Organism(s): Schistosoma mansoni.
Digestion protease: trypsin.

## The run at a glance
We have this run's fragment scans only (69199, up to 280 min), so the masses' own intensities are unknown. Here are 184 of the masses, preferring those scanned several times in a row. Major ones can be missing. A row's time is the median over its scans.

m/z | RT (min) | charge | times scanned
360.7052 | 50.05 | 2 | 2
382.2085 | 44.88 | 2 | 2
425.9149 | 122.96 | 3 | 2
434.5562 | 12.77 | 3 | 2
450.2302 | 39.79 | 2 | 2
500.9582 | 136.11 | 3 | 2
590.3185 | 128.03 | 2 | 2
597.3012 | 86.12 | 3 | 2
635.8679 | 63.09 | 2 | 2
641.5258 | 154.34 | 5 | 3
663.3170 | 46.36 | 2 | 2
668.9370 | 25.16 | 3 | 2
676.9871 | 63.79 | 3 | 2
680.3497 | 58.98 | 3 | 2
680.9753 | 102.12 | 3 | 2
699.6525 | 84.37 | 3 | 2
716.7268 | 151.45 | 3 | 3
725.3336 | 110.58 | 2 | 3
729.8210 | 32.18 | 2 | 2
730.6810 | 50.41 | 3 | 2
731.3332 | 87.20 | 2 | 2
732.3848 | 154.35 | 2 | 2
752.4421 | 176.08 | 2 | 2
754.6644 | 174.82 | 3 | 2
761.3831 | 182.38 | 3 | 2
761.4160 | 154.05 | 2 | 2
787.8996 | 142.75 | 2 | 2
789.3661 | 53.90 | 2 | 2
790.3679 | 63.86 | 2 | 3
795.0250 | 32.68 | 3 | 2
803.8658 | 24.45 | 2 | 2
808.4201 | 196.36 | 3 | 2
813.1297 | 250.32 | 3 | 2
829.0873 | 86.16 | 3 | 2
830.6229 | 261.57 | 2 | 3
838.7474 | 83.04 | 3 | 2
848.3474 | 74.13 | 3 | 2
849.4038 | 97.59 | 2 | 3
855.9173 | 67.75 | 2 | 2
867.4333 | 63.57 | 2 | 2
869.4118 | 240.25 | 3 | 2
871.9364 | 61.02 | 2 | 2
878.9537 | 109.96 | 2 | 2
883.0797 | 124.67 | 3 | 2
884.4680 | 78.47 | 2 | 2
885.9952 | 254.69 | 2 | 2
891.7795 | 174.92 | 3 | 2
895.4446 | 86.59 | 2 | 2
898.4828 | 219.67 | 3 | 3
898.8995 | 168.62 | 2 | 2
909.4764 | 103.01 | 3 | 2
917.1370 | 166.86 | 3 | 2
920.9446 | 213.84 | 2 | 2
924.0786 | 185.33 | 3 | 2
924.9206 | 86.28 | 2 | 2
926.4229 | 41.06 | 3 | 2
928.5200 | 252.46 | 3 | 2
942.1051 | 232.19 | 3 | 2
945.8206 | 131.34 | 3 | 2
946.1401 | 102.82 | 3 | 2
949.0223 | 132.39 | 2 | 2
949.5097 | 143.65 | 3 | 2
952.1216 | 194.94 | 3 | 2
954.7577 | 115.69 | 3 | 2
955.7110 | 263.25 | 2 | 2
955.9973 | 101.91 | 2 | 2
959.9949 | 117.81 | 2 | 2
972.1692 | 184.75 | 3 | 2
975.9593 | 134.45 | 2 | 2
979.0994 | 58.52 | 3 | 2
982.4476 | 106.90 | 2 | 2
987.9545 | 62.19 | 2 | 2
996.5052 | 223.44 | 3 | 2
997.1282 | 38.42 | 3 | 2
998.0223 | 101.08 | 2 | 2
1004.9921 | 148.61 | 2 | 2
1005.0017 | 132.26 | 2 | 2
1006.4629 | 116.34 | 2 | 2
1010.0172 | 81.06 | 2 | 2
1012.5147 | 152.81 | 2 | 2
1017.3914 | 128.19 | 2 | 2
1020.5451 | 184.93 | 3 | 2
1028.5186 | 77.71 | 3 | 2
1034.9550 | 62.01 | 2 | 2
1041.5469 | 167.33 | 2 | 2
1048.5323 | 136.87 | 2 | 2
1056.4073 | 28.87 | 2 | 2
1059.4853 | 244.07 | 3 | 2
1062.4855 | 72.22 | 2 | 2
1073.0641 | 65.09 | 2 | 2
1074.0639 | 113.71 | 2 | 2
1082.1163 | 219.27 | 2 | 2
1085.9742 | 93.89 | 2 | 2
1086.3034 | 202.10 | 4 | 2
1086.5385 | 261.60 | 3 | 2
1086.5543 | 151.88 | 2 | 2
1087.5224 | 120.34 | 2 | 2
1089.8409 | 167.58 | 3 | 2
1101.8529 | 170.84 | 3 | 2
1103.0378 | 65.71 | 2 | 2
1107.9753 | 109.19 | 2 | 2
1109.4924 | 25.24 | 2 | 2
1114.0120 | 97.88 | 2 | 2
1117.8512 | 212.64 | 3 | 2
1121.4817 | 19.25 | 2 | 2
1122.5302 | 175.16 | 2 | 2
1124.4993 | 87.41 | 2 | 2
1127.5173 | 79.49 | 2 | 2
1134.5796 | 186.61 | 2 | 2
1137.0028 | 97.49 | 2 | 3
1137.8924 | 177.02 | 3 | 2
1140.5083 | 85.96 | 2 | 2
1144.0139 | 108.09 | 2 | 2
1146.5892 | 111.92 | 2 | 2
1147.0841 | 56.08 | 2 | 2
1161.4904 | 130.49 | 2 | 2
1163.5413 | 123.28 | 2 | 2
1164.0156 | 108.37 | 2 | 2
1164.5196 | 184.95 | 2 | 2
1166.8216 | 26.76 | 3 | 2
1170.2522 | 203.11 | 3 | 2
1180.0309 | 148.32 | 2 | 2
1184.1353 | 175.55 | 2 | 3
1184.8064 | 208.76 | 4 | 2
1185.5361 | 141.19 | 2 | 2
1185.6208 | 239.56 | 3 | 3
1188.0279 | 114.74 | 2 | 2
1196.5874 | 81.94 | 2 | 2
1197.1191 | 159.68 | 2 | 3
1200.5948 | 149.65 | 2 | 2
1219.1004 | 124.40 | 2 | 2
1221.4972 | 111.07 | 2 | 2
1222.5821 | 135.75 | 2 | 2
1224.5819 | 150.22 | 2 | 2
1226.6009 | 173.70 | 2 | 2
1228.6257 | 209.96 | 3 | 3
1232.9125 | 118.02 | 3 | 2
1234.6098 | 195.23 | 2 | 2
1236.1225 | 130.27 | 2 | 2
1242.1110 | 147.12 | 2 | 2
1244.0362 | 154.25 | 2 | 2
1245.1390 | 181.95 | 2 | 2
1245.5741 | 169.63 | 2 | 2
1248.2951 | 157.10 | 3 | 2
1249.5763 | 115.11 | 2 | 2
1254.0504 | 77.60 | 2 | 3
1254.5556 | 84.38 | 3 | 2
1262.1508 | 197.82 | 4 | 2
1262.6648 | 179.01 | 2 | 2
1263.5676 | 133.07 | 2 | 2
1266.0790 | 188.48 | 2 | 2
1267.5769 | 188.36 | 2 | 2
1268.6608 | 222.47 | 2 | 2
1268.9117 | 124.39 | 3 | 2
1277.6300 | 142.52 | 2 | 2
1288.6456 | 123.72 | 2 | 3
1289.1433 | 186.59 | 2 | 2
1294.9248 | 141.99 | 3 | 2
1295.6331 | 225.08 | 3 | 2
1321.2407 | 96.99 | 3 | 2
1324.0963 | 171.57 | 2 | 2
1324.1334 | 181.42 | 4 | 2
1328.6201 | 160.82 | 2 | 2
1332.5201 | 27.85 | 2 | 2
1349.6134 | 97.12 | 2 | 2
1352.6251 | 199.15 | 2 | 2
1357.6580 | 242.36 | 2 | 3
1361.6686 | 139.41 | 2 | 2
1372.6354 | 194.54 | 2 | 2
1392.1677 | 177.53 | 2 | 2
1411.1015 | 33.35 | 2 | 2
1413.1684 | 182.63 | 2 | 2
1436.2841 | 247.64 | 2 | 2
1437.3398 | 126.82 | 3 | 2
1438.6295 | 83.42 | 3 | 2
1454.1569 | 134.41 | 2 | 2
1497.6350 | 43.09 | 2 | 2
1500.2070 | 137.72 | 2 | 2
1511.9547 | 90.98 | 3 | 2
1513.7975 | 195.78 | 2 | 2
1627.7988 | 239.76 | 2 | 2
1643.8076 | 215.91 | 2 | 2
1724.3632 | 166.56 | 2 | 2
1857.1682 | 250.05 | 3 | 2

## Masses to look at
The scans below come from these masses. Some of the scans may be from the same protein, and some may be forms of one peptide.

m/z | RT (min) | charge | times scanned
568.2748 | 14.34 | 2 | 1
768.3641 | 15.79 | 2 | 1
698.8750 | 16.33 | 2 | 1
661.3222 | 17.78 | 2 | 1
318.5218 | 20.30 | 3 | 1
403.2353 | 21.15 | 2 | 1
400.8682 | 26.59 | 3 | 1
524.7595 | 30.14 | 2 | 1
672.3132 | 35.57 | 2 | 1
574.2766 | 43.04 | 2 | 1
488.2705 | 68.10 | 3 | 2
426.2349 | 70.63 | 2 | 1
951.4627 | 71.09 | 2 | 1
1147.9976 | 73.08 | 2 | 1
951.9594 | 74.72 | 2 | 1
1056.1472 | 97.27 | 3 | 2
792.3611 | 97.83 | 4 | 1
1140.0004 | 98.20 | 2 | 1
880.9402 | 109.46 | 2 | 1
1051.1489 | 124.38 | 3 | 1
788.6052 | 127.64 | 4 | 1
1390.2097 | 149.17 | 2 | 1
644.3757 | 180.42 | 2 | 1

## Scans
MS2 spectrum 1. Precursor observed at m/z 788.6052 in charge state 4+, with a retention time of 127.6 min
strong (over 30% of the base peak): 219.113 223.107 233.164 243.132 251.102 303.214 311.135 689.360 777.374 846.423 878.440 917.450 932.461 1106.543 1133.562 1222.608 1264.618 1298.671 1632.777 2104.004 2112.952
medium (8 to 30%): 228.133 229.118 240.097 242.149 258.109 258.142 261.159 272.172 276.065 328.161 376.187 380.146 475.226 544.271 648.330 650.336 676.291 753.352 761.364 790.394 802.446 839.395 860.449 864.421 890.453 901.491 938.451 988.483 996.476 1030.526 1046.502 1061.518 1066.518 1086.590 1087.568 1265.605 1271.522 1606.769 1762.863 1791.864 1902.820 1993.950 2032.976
Best match: QAQIDC(+57.02)DEAQETLQEQMN(+0.98)KLEETDKR, strong, 85%; else something else, very weak, 15%
Source protein: Tropomyosin-1 (P42637)
Fragment matches: 303.214 [y2] | 648.330 [y5] | 777.374 [y6] | 890.453 [y7] | 1264.618 [y10] | 761.364 [y12++] | 1762.863 [y14] | 932.461 [y15++] | 328.161 [b3] | 311.135 [b3-NH3]

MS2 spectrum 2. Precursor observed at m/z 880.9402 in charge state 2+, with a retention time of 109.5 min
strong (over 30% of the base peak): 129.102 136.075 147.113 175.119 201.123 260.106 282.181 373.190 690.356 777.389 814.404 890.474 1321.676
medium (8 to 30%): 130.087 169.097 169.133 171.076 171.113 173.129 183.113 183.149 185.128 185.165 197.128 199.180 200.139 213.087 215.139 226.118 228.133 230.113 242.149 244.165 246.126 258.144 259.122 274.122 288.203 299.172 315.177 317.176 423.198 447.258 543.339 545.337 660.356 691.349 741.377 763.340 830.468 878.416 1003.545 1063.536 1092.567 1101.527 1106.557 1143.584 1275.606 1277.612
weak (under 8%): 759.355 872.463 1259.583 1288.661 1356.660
Best match: VC(+57.02)LLPDYGVEMHTVK, strong, 90%
Source protein: Putative 4.1 G protein (A0A3Q0KDW0)
Fragment matches: 147.113 [y1] | 1063.536 [y9] | 1275.606 [y11] | 260.106 [b2] | 373.190 [b3] | 1277.612 [b11] | 129.102 [y1-H2O] | 130.087 [y1-NH3] | 1259.583 [b11-H2O] | 136.075 [imm Y]

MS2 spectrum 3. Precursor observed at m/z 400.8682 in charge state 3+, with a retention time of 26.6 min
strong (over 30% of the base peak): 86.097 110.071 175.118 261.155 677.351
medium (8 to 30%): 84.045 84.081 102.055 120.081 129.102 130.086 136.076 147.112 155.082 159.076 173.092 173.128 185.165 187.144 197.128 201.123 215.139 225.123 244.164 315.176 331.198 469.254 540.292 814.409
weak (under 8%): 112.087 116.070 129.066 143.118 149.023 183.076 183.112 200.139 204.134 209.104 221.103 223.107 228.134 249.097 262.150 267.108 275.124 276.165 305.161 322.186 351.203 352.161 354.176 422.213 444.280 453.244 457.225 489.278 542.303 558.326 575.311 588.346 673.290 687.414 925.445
Best match: SAVEHHAFFR, very strong, 99%
Source protein: Putative 4.1 G protein (A0A3Q0KDW0)
Fragment matches: 175.118 [y1] | 322.186 [y2] | 469.254 [y3] | 540.292 [y4] | 677.351 [y5] | 814.409 [y6] | 159.076 [b2] | 305.161 [y2-NH3] | 925.445 [y7-H2O] | 84.045 [imm E-H2O] | 102.055 [imm E] | 110.071 [imm H] | 112.087 [imm R-NH3] | 120.081 [imm F]

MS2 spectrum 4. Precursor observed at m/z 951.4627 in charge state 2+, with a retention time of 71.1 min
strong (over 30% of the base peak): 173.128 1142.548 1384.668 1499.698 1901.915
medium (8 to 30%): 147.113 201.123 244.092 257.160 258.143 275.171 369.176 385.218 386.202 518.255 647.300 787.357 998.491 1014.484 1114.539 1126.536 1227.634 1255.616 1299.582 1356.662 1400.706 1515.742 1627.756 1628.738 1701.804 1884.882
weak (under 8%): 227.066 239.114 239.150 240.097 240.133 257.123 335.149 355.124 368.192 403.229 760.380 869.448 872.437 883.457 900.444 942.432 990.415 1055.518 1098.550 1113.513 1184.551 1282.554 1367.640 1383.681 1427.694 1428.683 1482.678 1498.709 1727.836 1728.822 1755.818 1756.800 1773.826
Best match: SIADDERLNQLEDQQK, very strong, 99%
Source protein: Tropomyosin-1 (P42637)
Fragment matches: 147.113 [y1] | 275.171 [y2] | 403.229 [y3] | 518.255 [y4] | 647.300 [y5] | 760.380 [y6] | 1400.706 [y11] | 1515.742 [y12] | 1701.804 [y14] | 201.123 [b2] | 787.357 [b7] | 900.444 [b8] | 1014.484 [b9] | 1142.548 [b10] | 1255.616 [b11] | 1384.668 [b12] | 1499.698 [b13] | 1627.756 [b14] | 1755.818 [b15] | 257.160 [y2-H2O] | 258.143 [y2-NH3] | 385.218 [y3-H2O] | 386.202 [y3-NH3] | 1098.550 [y9-NH3] | 1383.681 [y11-NH3] | 1498.709 [y12-NH3] | 369.176 [b4-H2O] | 1367.640 [b12-NH3] | 1482.678 [b13-NH3] | 173.128 [a2] | 1227.634 [a11] | 1901.915 [parent] | 244.092 [int DQ] | 257.123 [int QQ]

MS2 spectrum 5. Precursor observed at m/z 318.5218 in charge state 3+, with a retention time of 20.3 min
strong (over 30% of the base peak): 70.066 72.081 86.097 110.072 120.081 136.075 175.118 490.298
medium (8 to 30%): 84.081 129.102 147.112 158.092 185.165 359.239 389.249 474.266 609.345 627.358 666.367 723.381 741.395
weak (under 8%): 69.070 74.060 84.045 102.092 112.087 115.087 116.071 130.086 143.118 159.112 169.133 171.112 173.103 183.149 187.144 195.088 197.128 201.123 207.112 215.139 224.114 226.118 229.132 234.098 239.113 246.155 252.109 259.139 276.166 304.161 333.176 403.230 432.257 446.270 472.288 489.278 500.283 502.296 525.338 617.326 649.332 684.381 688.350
Best match: VLGGHTLTR, very strong, 99%
Source protein: Mitochondrial proton/calcium exchanger protein (A0A5K4F3M2)
Fragment matches: 175.118 [y1] | 276.166 [y2] | 389.249 [y3] | 490.298 [y4] | 627.358 [y5] | 684.381 [y6] | 741.395 [y7] | 158.092 [y1-NH3] | 259.139 [y2-NH3] | 472.288 [y4-H2O] | 609.345 [y5-H2O] | 666.367 [y6-H2O] | 723.381 [y7-H2O] | 185.165 [a2] | 143.118 [int LG-CO] | 171.112 [int LG] | 187.144 [int TL-CO] | 195.088 [int GH] | 197.128 [int TL-H2O] | 215.139 [int TL] | 239.113 [int HT] | 252.109 [int GGH] | 72.081 [imm V] | 74.060 [imm T] | 86.097 [imm L/I] | 110.072 [imm H] | 112.087 [imm R-NH3]

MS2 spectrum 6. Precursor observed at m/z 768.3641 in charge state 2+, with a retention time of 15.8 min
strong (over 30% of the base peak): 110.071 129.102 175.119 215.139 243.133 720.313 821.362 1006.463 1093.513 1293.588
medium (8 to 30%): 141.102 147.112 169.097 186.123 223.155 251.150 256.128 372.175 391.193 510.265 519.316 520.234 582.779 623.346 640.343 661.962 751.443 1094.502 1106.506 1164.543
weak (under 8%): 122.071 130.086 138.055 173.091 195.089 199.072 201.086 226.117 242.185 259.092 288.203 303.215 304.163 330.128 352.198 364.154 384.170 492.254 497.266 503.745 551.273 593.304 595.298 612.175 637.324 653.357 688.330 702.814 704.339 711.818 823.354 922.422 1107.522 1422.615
Best match: LEEASK(+57.02)TAEESER, strong, 90%
Source protein: Tropomyosin-1 (P42637)
Fragment matches: 175.119 [y1] | 304.163 [y2] | 391.193 [y3] | 520.234 [y4] | 720.313 [y6] | 821.362 [y7] | 1006.463 [y8] | 503.745 [y8++] | 1093.513 [y9] | 1164.543 [y10] | 582.779 [y10++] | 1293.588 [y11] | 1422.615 [y12] | 711.818 [y12++] | 243.133 [b2] | 372.175 [b3] | 702.814 [y12-H2O++] | 215.139 [a2] | 173.091 [int TA] | 201.086 [int EA] | 259.092 [int EE] | 330.128 [int EEA]

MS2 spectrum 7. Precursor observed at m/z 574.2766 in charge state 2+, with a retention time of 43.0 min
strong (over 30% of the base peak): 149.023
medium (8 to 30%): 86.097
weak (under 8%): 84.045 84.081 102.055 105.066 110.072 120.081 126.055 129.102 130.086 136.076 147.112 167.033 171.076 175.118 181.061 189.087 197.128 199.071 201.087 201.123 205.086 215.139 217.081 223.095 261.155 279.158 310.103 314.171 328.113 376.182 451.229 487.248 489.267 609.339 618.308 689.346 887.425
Best match: ESEIAELN(+0.98)NK, strong, 95%
Source protein: Tropomyosin-1 (P42637)
Fragment matches: 147.112 [y1] | 261.155 [y2] | 376.182 [y3] | 489.267 [y4] | 618.308 [y5] | 689.346 [y6] | 217.081 [b2] | 129.102 [y1-H2O] | 130.086 [y1-NH3] | 199.071 [b2-H2O] | 328.113 [b3-H2O] | 102.055 [a1] | 189.087 [a2] | 314.171 [int EIA] | 84.045 [imm E-H2O] | 84.081 [imm K-NH3] | 86.097 [imm L/I]

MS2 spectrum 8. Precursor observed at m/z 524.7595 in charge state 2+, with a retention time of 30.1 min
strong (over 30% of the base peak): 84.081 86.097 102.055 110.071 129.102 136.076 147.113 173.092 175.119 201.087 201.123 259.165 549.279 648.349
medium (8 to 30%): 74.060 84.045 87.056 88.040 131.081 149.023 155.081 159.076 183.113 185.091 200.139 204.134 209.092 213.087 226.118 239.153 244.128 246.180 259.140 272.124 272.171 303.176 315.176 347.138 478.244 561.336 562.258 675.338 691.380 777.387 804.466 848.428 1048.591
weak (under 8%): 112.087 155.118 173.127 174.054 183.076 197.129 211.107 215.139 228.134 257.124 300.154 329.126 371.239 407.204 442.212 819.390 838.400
Best match: AEAEVAAMTR, very strong, 99%
Source protein: Tropomyosin-1 (P42637)
Fragment matches: 175.119 [y1] | 407.204 [y3] | 478.244 [y4] | 549.279 [y5] | 648.349 [y6] | 777.387 [y7] | 848.428 [y8] | 201.087 [b2] | 272.124 [b3] | 259.140 [y2-NH3] | 183.076 [b2-H2O] | 173.092 [a2] | 244.128 [a3] | 300.154 [int AEV] | 74.060 [imm T] | 84.045 [imm E-H2O] | 102.055 [imm E] | 112.087 [imm R-NH3]

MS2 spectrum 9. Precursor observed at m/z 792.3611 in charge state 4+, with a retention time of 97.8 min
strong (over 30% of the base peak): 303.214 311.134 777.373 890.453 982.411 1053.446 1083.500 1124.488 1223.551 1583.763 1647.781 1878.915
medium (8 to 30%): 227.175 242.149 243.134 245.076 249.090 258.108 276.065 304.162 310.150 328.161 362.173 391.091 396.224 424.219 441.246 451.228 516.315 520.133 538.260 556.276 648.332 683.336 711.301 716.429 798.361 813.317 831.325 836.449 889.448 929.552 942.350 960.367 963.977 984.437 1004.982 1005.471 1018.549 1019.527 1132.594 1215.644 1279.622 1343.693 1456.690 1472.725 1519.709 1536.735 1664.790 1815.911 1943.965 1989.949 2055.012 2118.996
Against scan 1, the neutral mass is about 15.02 Da heavier. The peaks in common include scan 1's b3, y2, y5, y6 and y7. Shifted by that mass: that scan's y10 to 1279.622.
Best match: QAQIDC(+57.02)DEAQETLQEQM(+15.99)NKLEETDKR, very strong, 99%
Source protein: Tropomyosin-1 (P42637)
Fragment matches: 303.214 [y2] | 648.332 [y5] | 777.373 [y6] | 890.453 [y7] | 1018.549 [y8] | 1132.594 [y9] | 1279.622 [y10] | 1536.735 [y12] | 1664.790 [y13] | 889.448 [y14++] | 1878.915 [y15] | 1519.709 [y25++] | 328.161 [b3] | 441.246 [b4] | 556.276 [b5] | 831.325 [b7] | 960.367 [b8] | 1343.693 [y11-CH4SO] | 1472.725 [y12-CH4SO] | 1647.781 [y13-NH3] | 1943.965 [y16-CH4SO] | 1989.949 [y16-H2O] | 2118.996 [y17-NH3] | 310.150 [b3-H2O] | 311.134 [b3-NH3] | 424.219 [b4-NH3] | 538.260 [b5-H2O] | 813.317 [b7-H2O] | 942.350 [b8-H2O] | 242.149 [int QI] | 243.134 [int LE] | 245.076 [int DE] | 258.108 [int QE] | 276.065 [int DC(+57.02)] | 391.091 [int DC(+57.02)D] | 520.133 [int DC(+57.02)DE]

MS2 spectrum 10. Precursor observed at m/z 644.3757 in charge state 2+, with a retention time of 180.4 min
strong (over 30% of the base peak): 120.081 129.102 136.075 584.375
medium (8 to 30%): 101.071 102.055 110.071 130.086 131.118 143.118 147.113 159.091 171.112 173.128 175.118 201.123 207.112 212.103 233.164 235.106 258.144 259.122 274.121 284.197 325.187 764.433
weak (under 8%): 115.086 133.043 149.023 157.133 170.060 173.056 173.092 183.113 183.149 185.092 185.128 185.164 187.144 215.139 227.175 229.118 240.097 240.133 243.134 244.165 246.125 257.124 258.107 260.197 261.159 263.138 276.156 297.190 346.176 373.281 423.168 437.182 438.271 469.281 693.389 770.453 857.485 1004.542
Best match: IGLFSWPNILK, very strong, 99%
Source protein: Putative 4.1 G protein (A0A3Q0KDW0)
Fragment matches: 147.113 [y1] | 260.197 [y2] | 373.281 [y3] | 584.375 [y5] | 770.453 [y6] | 857.485 [y7] | 1004.542 [y8] | 171.112 [b2] | 284.197 [b3] | 129.102 [y1-H2O] | 130.086 [y1-NH3] | 143.118 [a2] | 325.187 [int PNI] | 438.271 [int PNIL] | 120.081 [imm F] | 159.091 [imm W]

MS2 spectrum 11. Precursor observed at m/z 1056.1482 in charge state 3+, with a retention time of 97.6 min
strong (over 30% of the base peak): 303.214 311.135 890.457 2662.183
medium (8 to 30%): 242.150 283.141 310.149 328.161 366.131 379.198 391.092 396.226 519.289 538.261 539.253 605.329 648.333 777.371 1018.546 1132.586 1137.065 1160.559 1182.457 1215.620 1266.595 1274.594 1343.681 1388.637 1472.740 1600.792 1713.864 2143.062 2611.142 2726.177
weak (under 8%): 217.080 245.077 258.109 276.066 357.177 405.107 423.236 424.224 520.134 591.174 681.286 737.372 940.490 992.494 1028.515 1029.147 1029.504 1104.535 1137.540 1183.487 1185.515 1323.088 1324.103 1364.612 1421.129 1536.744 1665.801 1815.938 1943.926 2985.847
Same neutral mass as scan 9, in a different charge state and at about the same time. Shared peaks include scan 9's b3, y2, y5, y6, y7, y8, y9 and y12.
Best match: QAQIDC(+57.02)DEAQETLQEQM(+15.99)NKLEETDKR, strong, 90%
Source protein: Tropomyosin-1 (P42637)
Fragment matches: 303.214 [y2] | 519.289 [y4] | 648.333 [y5] | 777.371 [y6] | 890.457 [y7] | 1018.546 [y8] | 1132.586 [y9] | 1536.744 [y12] | 2611.142 [y21] | 2726.177 [y22] | 328.161 [b3] | 1343.681 [y11-CH4SO] | 1472.740 [y12-CH4SO] | 1600.792 [y13-CH4SO] | 1713.864 [y14-CH4SO] | 2143.062 [y18-CH4SO] | 2662.183 [y22-CH4SO] | 310.149 [b3-H2O] | 311.135 [b3-NH3] | 423.236 [b4-H2O] | 424.224 [b4-NH3] | 538.261 [b5-H2O] | 539.253 [b5-NH3] | 217.080 [int TD] | 242.150 [int QI] | 245.077 [int DE] | 258.109 [int QE] | 276.066 [int DC(+57.02)] | 357.177 [int QID] | 391.092 [int DC(+57.02)D] | 405.107 [int C(+57.02)DE] | 520.134 [int DC(+57.02)DE]

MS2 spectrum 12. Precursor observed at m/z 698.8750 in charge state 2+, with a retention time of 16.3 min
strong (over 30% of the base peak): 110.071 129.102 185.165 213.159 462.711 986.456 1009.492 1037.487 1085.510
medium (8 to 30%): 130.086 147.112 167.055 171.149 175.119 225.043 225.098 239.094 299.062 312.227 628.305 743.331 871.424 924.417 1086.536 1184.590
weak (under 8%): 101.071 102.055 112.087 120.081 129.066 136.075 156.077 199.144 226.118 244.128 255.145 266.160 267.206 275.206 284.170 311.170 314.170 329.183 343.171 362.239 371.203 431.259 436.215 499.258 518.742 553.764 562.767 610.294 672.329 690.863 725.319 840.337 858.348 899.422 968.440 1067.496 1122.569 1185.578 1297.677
Best match: VLVVDKDEQSHK, very strong, 99%
Source protein: Putative 4.1 G protein (A0A3Q0KDW0)
Fragment matches: 147.112 [y1] | 284.170 [y2] | 371.203 [y3] | 499.258 [y4] | 628.305 [y5] | 743.331 [y6] | 871.424 [y7] | 436.215 [y7++] | 986.456 [y8] | 1085.510 [y9] | 1184.590 [y10] | 1297.677 [y11] | 213.159 [b2] | 312.227 [b3] | 129.102 [y1-H2O] | 130.086 [y1-NH3] | 266.160 [y2-H2O] | 610.294 [y5-H2O] | 725.319 [y6-H2O] | 968.440 [y8-H2O] | 1067.496 [y9-H2O] | 185.165 [a2] | 171.149 [int VV-CO] | 199.144 [int VV] | 225.098 [int SH] | 244.128 [int DK] | 314.170 [int VVD] | 101.071 [imm Q] | 102.055 [imm E] | 110.071 [imm H]

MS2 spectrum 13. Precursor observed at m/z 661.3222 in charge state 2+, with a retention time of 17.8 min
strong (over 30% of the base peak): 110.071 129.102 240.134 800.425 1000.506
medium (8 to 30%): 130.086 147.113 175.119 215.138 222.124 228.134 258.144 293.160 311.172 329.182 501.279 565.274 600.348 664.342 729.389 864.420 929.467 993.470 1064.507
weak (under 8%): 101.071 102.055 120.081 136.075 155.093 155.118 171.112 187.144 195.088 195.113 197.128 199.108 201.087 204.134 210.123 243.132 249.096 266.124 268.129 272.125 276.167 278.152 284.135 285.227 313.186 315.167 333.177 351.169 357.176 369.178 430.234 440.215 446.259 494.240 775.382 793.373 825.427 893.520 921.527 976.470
Best match: EKAEAEVAAM(+15.99)TR, very strong, 99%
Source protein: a variant or close relative of Tropomyosin-1 (P42637)
Fragment matches: 175.119 [y1] | 276.167 [y2] | 494.240 [y4] | 565.274 [y5] | 664.342 [y6] | 864.420 [y8] | 993.470 [y9] | 1064.507 [y10] | 258.144 [b2] | 329.182 [b3] | 501.279 [y5-CH4SO] | 600.348 [y6-CH4SO] | 729.389 [y7-CH4SO] | 775.382 [y7-H2O] | 800.425 [y8-CH4SO] | 929.467 [y9-CH4SO] | 1000.506 [y10-CH4SO] | 240.134 [b2-H2O] | 311.172 [b3-H2O] | 440.215 [b4-H2O] | 102.055 [a1] | 272.125 [int AEA]

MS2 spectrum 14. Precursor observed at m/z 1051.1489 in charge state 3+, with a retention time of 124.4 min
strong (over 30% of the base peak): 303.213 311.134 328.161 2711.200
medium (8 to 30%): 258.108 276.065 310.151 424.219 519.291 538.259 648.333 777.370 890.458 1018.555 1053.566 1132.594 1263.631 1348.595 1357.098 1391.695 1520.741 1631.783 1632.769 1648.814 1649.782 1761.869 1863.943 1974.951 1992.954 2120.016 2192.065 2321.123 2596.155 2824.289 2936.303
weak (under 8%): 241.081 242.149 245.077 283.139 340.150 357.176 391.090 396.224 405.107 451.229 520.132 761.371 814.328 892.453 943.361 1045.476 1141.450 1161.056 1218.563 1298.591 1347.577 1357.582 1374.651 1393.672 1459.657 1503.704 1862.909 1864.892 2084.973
The same neutral mass as scan 1, in a different charge state, but 3 min earlier. A modification may sit on another residue here, which would move the fragments between the two sites. Recurring here: that scan's b3, y2, y5, y6 and y7.
Best match: QAQIDC(+57.02)DEAQETLQ(+0.98)EQMNKLEETDKR, strong, 85%; else QAQIDC(+57.02)DEAQ(+0.98)ETLQEQMNKLEETDKR, very weak, 5%
The peaks do not settle the modification site.
Source protein: Tropomyosin-1 (P42637)
Fragment matches (best match): 303.213 [y2] | 519.291 [y4] | 648.333 [y5] | 777.370 [y6] | 890.458 [y7] | 1018.555 [y8] | 1132.594 [y9] | 1263.631 [y10] | 1391.695 [y11] | 1520.741 [y12] | 1649.782 [y13] | 1863.943 [y15] | 1992.954 [y16] | 2192.065 [y18] | 2321.123 [y19] | 1161.056 [y19++] | 1218.563 [y20++] | 2596.155 [y21] | 1298.591 [y21++] | 2711.200 [y22] | 2824.289 [y23] | 328.161 [b3] | 1374.651 [y11-NH3] | 1503.704 [y12-NH3] | 1631.783 [y13-H2O] | 1632.769 [y13-NH3] | 1974.951 [y16-H2O] | 1347.577 [y22-NH3++] | 310.151 [b3-H2O] | 311.134 [b3-NH3] | 424.219 [b4-NH3] | 538.259 [b5-H2O] | 943.361 [b8-NH3] | 1141.450 [b10-H2O] | 1045.476 [parent-NH3+++] | 242.149 [int QI] | 245.077 [int DE] | 258.108 [int QE] | 276.065 [int DC(+57.02)] | 357.176 [int QID] | 391.090 [int DC(+57.02)D] | 405.107 [int C(+57.02)DE] | 520.132 [int DC(+57.02)DE]

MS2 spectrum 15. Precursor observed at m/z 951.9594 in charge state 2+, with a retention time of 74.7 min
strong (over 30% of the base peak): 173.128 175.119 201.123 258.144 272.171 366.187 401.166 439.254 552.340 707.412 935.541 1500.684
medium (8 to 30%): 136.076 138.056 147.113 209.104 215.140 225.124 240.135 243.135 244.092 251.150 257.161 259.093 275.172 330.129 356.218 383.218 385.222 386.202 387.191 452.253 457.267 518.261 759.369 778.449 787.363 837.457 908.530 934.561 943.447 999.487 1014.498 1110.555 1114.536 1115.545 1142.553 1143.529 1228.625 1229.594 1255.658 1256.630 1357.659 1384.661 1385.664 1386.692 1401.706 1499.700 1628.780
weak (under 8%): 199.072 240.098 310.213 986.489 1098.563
Relative to scan 4, the neutral mass is about 0.99 Da heavier. The peaks in common include scan 4's b2, b7, b9, y1, y2 and y4. Moved by the same mass: scan 4's b10 to 1143.529, b11 to 1256.630, b12 to 1385.664, b13 to 1500.684, b14 to 1628.780.
Best match: SIADDERLNQ(+0.98)LEDQQK, strong, 90%; else SIADDERLN(+0.98)QLEDQQK, very weak, 5%
The peaks do not settle the modification site.
Source protein: Tropomyosin-1 (P42637)
Fragment matches (best match): 147.113 [y1] | 275.172 [y2] | 518.261 [y4] | 1401.706 [y11] | 201.123 [b2] | 387.191 [b4] | 787.363 [b7] | 1014.498 [b9] | 1143.529 [b10] | 1256.630 [b11] | 1385.664 [b12] | 1500.684 [b13] | 1628.780 [b14] | 257.161 [y2-H2O] | 258.144 [y2-NH3] | 385.222 [y3-H2O] | 386.202 [y3-NH3] | 1098.563 [y9-H2O] | 1255.658 [y10-NH3] | 1384.661 [y11-NH3] | 1499.700 [y12-NH3] | 173.128 [a2] | 759.369 [a7] | 1115.545 [a10] | 1228.625 [a11] | 1357.659 [a12] | 943.447 [parent-NH3++]

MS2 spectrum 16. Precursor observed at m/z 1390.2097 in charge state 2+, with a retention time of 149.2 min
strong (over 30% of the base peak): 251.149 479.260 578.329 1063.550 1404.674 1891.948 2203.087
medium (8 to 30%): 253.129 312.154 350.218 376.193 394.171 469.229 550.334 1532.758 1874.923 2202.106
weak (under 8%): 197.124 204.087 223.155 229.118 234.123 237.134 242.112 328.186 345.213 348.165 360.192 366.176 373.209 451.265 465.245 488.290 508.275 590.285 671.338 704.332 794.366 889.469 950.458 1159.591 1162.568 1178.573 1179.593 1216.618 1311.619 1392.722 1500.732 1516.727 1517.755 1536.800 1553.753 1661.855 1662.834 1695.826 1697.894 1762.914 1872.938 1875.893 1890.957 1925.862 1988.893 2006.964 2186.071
Best match: no confident match
Several fragments fit a peptide of similar m/z: LHVEVPVDPVYKPEDLFVNVDSNR, charge 2, m/z 1390.72; its peaks: 251.149 [b2] | 350.218 [b3] | 376.193 [y3] | 479.260 [b4] | 578.329 [b5] | 590.285 [y5] | 704.332 [y6] | 1063.550 [y9] | 1178.573 [y10] | 1404.674 [y12] | 1695.826 [y14] | 1891.948 [y16]

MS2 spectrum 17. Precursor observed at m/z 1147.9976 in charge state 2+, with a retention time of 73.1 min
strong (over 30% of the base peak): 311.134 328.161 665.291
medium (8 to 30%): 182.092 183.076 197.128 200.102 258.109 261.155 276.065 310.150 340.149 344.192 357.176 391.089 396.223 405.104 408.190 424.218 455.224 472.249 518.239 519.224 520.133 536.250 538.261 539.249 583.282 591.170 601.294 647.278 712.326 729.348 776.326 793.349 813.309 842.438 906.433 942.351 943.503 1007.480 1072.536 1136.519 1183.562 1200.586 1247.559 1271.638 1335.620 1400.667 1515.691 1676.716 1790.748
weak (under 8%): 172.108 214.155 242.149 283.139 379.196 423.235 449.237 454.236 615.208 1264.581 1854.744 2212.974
Relative to scan 9, this peptide measures about 871.43 Da lighter. The peaks in common include scan 9's b3. Shifted by that mass: scan 9's y9 to 261.155 (y2 here), y10 to 408.190 (y3 here), y12 to 665.291 (y5 here), y13 to 793.349 (y6 here), y15 to 1007.480 (y8 here).
Best match: QAQIDC(+57.02)DEAQETLQEQM(+15.99)NK, very strong, 99%
Source protein: Tropomyosin-1 (P42637)
Fragment matches: 261.155 [y2] | 408.190 [y3] | 536.250 [y4] | 665.291 [y5] | 793.349 [y6] | 906.433 [y7] | 1007.480 [y8] | 1136.519 [y9] | 1264.581 [y10] | 1335.620 [y11] | 1854.744 [y15] | 200.102 [b2] | 328.161 [b3] | 344.192 [y3-CH4SO] | 472.249 [y4-CH4SO] | 518.239 [y4-H2O] | 519.224 [y4-NH3] | 601.294 [y5-CH4SO] | 647.278 [y5-H2O] | 729.348 [y6-CH4SO] | 776.326 [y6-NH3] | 842.438 [y7-CH4SO] | 1200.586 [y10-CH4SO] | 1247.559 [y10-NH3] | 1400.667 [y12-CH4SO] | 1515.691 [y13-CH4SO] | 1790.748 [y15-CH4SO] | 182.092 [b2-H2O] | 183.076 [b2-NH3] | 310.150 [b3-H2O] | 311.134 [b3-NH3] | 423.235 [b4-H2O] | 424.218 [b4-NH3] | 538.261 [b5-H2O] | 539.249 [b5-NH3] | 942.351 [b8-H2O] | 172.108 [a2] | 214.155 [int QI-CO] | 242.149 [int QI] | 258.109 [int QE] | 276.065 [int DC(+57.02)] | 357.176 [int QID] | 391.089 [int DC(+57.02)D] | 405.104 [int C(+57.02)DE] | 520.133 [int DC(+57.02)DE]

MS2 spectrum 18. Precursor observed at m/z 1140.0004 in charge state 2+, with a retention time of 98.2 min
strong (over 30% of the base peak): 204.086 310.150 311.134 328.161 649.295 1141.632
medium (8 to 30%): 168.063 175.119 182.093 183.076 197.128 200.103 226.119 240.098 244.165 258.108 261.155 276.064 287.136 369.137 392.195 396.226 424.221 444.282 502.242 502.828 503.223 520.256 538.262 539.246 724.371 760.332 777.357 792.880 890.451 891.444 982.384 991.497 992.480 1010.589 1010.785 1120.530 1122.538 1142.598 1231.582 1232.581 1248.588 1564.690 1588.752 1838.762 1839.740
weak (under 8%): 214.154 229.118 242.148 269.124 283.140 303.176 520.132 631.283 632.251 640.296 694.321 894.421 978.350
Against scan 17, the neutral mass is about 15.99 Da lighter. Recurring here: that scan's b2, b3 and y2. Moved by the same mass: scan 17's y3 to 392.195, y4 to 520.256, y5 to 649.295, y6 to 777.357, y7 to 890.451.
Best match: QAQIDC(+57.02)DEAQETLQEQMNK, very strong, 99%
Source protein: Tropomyosin-1 (P42637)
Fragment matches: 261.155 [y2] | 392.195 [y3] | 520.256 [y4] | 649.295 [y5] | 777.357 [y6] | 890.451 [y7] | 991.497 [y8] | 1120.530 [y9] | 1248.588 [y10] | 1838.762 [y15] | 200.103 [b2] | 328.161 [b3] | 502.242 [y4-H2O] | 503.223 [y4-NH3] | 631.283 [y5-H2O] | 760.332 [y6-NH3] | 182.093 [b2-H2O] | 183.076 [b2-NH3] | 310.150 [b3-H2O] | 311.134 [b3-NH3] | 424.221 [b4-NH3] | 538.262 [b5-H2O] | 539.246 [b5-NH3] | 214.154 [int QI-CO] | 229.118 [int ID] | 240.098 [int QE-H2O] | 242.148 [int QI] | 258.108 [int QE] | 276.064 [int DC(+57.02)] | 520.132 [int DC(+57.02)DE]

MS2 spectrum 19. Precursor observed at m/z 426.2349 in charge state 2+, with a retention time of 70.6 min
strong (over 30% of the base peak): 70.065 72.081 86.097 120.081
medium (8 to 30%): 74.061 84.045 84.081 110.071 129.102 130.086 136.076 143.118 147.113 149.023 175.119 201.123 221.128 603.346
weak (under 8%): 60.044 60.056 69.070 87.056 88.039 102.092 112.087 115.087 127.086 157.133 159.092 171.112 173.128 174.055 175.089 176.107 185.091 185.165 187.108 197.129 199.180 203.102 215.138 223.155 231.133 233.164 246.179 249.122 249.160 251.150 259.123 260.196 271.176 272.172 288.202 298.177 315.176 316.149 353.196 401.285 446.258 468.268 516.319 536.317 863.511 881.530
Best match: TFSDILR, very strong, 98%
Source protein: Mitochondrial proton/calcium exchanger protein (A0A5K4F3M2)
Fragment matches: 175.119 [y1] | 288.202 [y2] | 401.285 [y3] | 516.319 [y4] | 603.346 [y5] | 249.122 [b2] | 271.176 [y2-NH3] | 74.061 [a1] | 221.128 [a2] | 316.149 [int SDI] | 60.044 [imm S] | 86.097 [imm L/I] | 88.039 [imm D] | 112.087 [imm R-NH3] | 120.081 [imm F]

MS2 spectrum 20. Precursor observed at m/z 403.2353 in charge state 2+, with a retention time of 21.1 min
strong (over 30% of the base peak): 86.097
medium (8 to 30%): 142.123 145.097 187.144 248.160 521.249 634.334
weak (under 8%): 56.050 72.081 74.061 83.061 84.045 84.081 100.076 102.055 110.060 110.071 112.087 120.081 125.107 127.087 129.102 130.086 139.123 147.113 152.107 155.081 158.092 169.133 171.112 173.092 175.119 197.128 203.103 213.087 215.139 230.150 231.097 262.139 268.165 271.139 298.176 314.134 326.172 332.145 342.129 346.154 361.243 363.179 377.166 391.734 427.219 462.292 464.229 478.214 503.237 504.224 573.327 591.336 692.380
Best match: LTETLTK, very strong, 99%
Source protein: Tropomyosin-1 (P42637)
Fragment matches: 147.113 [y1] | 248.160 [y2] | 361.243 [y3] | 462.292 [y4] | 591.336 [y5] | 692.380 [y6] | 215.139 [b2] | 129.102 [y1-H2O] | 130.086 [y1-NH3] | 230.150 [y2-H2O] | 573.327 [y5-H2O] | 197.128 [b2-H2O] | 326.172 [b3-H2O] | 427.219 [b4-H2O] | 187.144 [a2] | 203.103 [int TE-CO] | 213.087 [int TE-H2O] | 231.097 [int TE] | 314.134 [int TET-H2O] | 332.145 [int TET] | 74.061 [imm T] | 84.045 [imm E-H2O] | 84.081 [imm K-NH3] | 86.097 [imm L/I] | 102.055 [imm E]
Likely interfering peptide: ATLGTGMR, charge 2, m/z 403.71; its peaks: 173.092 [b2] | 175.119 [y1] | 363.179 [y3] | 464.229 [y4] | 521.249 [y5] | 634.334 [y6]

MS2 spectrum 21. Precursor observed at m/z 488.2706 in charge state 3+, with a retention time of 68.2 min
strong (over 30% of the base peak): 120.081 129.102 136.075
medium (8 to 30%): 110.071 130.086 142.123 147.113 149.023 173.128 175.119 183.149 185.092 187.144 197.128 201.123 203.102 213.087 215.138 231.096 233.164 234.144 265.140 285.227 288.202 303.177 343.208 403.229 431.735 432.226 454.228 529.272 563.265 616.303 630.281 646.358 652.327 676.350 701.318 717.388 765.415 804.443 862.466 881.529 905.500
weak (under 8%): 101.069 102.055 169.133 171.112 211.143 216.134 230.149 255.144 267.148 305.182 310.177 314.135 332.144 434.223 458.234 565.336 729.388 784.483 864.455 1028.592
Compared with scan 20, the neutral mass is about 657.33 Da heavier. The peaks in common include scan 20's b2 and y1. Shifted by that mass: scan 20's y2 to 905.500 (y8 here).
Best match: LTETLTKLEEASK, very strong, 99%
Source protein: Tropomyosin-1 (P42637)
Fragment matches: 147.113 [y1] | 234.144 [y2] | 305.182 [y3] | 434.223 [y4] | 563.265 [y5] | 676.350 [y6] | 804.443 [y7] | 905.500 [y8] | 215.138 [b2] | 129.102 [y1-H2O] | 130.086 [y1-NH3] | 216.134 [y2-H2O] | 197.128 [b2-H2O] | 187.144 [a2] | 102.055 [imm E]

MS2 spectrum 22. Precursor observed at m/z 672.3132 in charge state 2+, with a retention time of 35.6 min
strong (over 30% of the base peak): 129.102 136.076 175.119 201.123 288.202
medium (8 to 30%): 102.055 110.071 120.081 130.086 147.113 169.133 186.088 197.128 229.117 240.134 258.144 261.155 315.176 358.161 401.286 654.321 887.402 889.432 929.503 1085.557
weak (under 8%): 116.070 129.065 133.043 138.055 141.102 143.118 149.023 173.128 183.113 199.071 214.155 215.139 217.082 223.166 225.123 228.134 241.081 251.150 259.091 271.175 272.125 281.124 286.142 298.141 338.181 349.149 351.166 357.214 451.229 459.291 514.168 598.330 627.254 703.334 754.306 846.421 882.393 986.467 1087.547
Best match: DIEVC(+57.02)ESHINK, very strong, 99%
Source protein: Mitochondrial proton/calcium exchanger protein (A0A5K4F3M2)
Fragment matches: 147.113 [y1] | 261.155 [y2] | 598.330 [y5] | 887.402 [y7] | 986.467 [y8] | 229.117 [b2] | 358.161 [b3] | 129.102 [y1-H2O] | 130.086 [y1-NH3] | 357.214 [y3-NH3] | 201.123 [a2] | 338.181 [int SHI] | 514.168 [int C(+57.02)ESH] | 102.055 [imm E] | 110.071 [imm H] | 133.043 [imm C(cam)]

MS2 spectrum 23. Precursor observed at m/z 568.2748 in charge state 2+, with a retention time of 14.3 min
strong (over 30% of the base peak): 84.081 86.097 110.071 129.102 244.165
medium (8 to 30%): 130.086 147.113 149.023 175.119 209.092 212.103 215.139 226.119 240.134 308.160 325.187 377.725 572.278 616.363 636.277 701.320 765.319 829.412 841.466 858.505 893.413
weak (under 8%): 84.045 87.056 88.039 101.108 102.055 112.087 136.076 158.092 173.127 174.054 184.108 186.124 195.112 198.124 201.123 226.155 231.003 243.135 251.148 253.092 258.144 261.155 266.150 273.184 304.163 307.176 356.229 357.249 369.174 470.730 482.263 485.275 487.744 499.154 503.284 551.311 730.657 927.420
Best match: LEKENAM(+15.99)ER, very strong, 99%
Source protein: Tropomyosin-1 (P42637)
Fragment matches: 175.119 [y1] | 304.163 [y2] | 636.277 [y5] | 765.319 [y6] | 893.413 [y7] | 243.135 [b2] | 158.092 [y1-NH3] | 572.278 [y5-CH4SO] | 701.320 [y6-CH4SO] | 829.412 [y7-CH4SO] | 482.263 [b4-H2O] | 215.139 [a2] | 84.045 [imm E-H2O] | 84.081 [imm K-NH3] | 86.097 [imm L/I] | 87.056 [imm N] | 101.108 [imm K] | 102.055 [imm E] | 112.087 [imm R-NH3]

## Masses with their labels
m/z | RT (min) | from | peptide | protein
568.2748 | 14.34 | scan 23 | LEKENAM(+15.99)ER | Tropomyosin-1 (P42637)
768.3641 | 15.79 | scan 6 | LEEASK(+57.02)TAEESER | Tropomyosin-1 (P42637)
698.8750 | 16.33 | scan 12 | VLVVDKDEQSHK | Putative 4.1 G protein (A0A3Q0KDW0)
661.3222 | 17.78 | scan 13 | EKAEAEVAAM(+15.99)TR | a variant or close relative of Tropomyosin-1 (P42637)
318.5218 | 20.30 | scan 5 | VLGGHTLTR | Mitochondrial proton/calcium exchanger protein (A0A5K4F3M2)
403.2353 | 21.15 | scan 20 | LTETLTK | Tropomyosin-1 (P42637)
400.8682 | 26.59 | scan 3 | SAVEHHAFFR | Putative 4.1 G protein (A0A3Q0KDW0)
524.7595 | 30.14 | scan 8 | AEAEVAAMTR | Tropomyosin-1 (P42637)
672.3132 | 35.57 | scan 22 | DIEVC(+57.02)ESHINK | Mitochondrial proton/calcium exchanger protein (A0A5K4F3M2)
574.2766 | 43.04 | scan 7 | ESEIAELN(+0.98)NK | Tropomyosin-1 (P42637)
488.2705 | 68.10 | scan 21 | LTETLTKLEEASK | Tropomyosin-1 (P42637)
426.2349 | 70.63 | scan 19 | TFSDILR | Mitochondrial proton/calcium exchanger protein (A0A5K4F3M2)
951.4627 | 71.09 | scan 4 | SIADDERLNQLEDQQK | Tropomyosin-1 (P42637)
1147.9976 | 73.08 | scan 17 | QAQIDC(+57.02)DEAQETLQEQM(+15.99)NK | Tropomyosin-1 (P42637)
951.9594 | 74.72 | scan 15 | SIADDERLNQ(+0.98)LEDQQK (site uncertain) | Tropomyosin-1 (P42637)
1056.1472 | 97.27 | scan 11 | QAQIDC(+57.02)DEAQETLQEQM(+15.99)NKLEETDKR | Tropomyosin-1 (P42637)
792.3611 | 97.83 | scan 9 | QAQIDC(+57.02)DEAQETLQEQM(+15.99)NKLEETDKR | Tropomyosin-1 (P42637)
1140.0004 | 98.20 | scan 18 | QAQIDC(+57.02)DEAQETLQEQMNK | Tropomyosin-1 (P42637)
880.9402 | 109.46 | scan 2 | VC(+57.02)LLPDYGVEMHTVK | Putative 4.1 G protein (A0A3Q0KDW0)
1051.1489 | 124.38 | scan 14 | QAQIDC(+57.02)DEAQETLQ(+0.98)EQMNKLEETDKR (site uncertain) | Tropomyosin-1 (P42637)
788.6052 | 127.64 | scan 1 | QAQIDC(+57.02)DEAQETLQEQMN(+0.98)KLEETDKR | Tropomyosin-1 (P42637)
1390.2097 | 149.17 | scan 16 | not assigned | -
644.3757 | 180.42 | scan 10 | IGLFSWPNILK | Putative 4.1 G protein (A0A3Q0KDW0)

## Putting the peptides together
- Scans 1, 4, 6, 7, 8, 9, 11, 13, 14, 15, 17, 18, 20, 21 and 23: 10 peptides of Tropomyosin-1 (P42637) or of its close relatives.
- Scans 2, 3, 10 and 12: 4 peptides of Putative 4.1 G protein (A0A3Q0KDW0). These scans cover residues 226-240, 265-275, 285-296 and 318-327 of its 567 residues.
- Scans 5, 19 and 22: 3 peptides of Mitochondrial proton/calcium exchanger protein (A0A5K4F3M2). These scans cover residues 161-169, 178-184 and 658-668 of its 790 residues.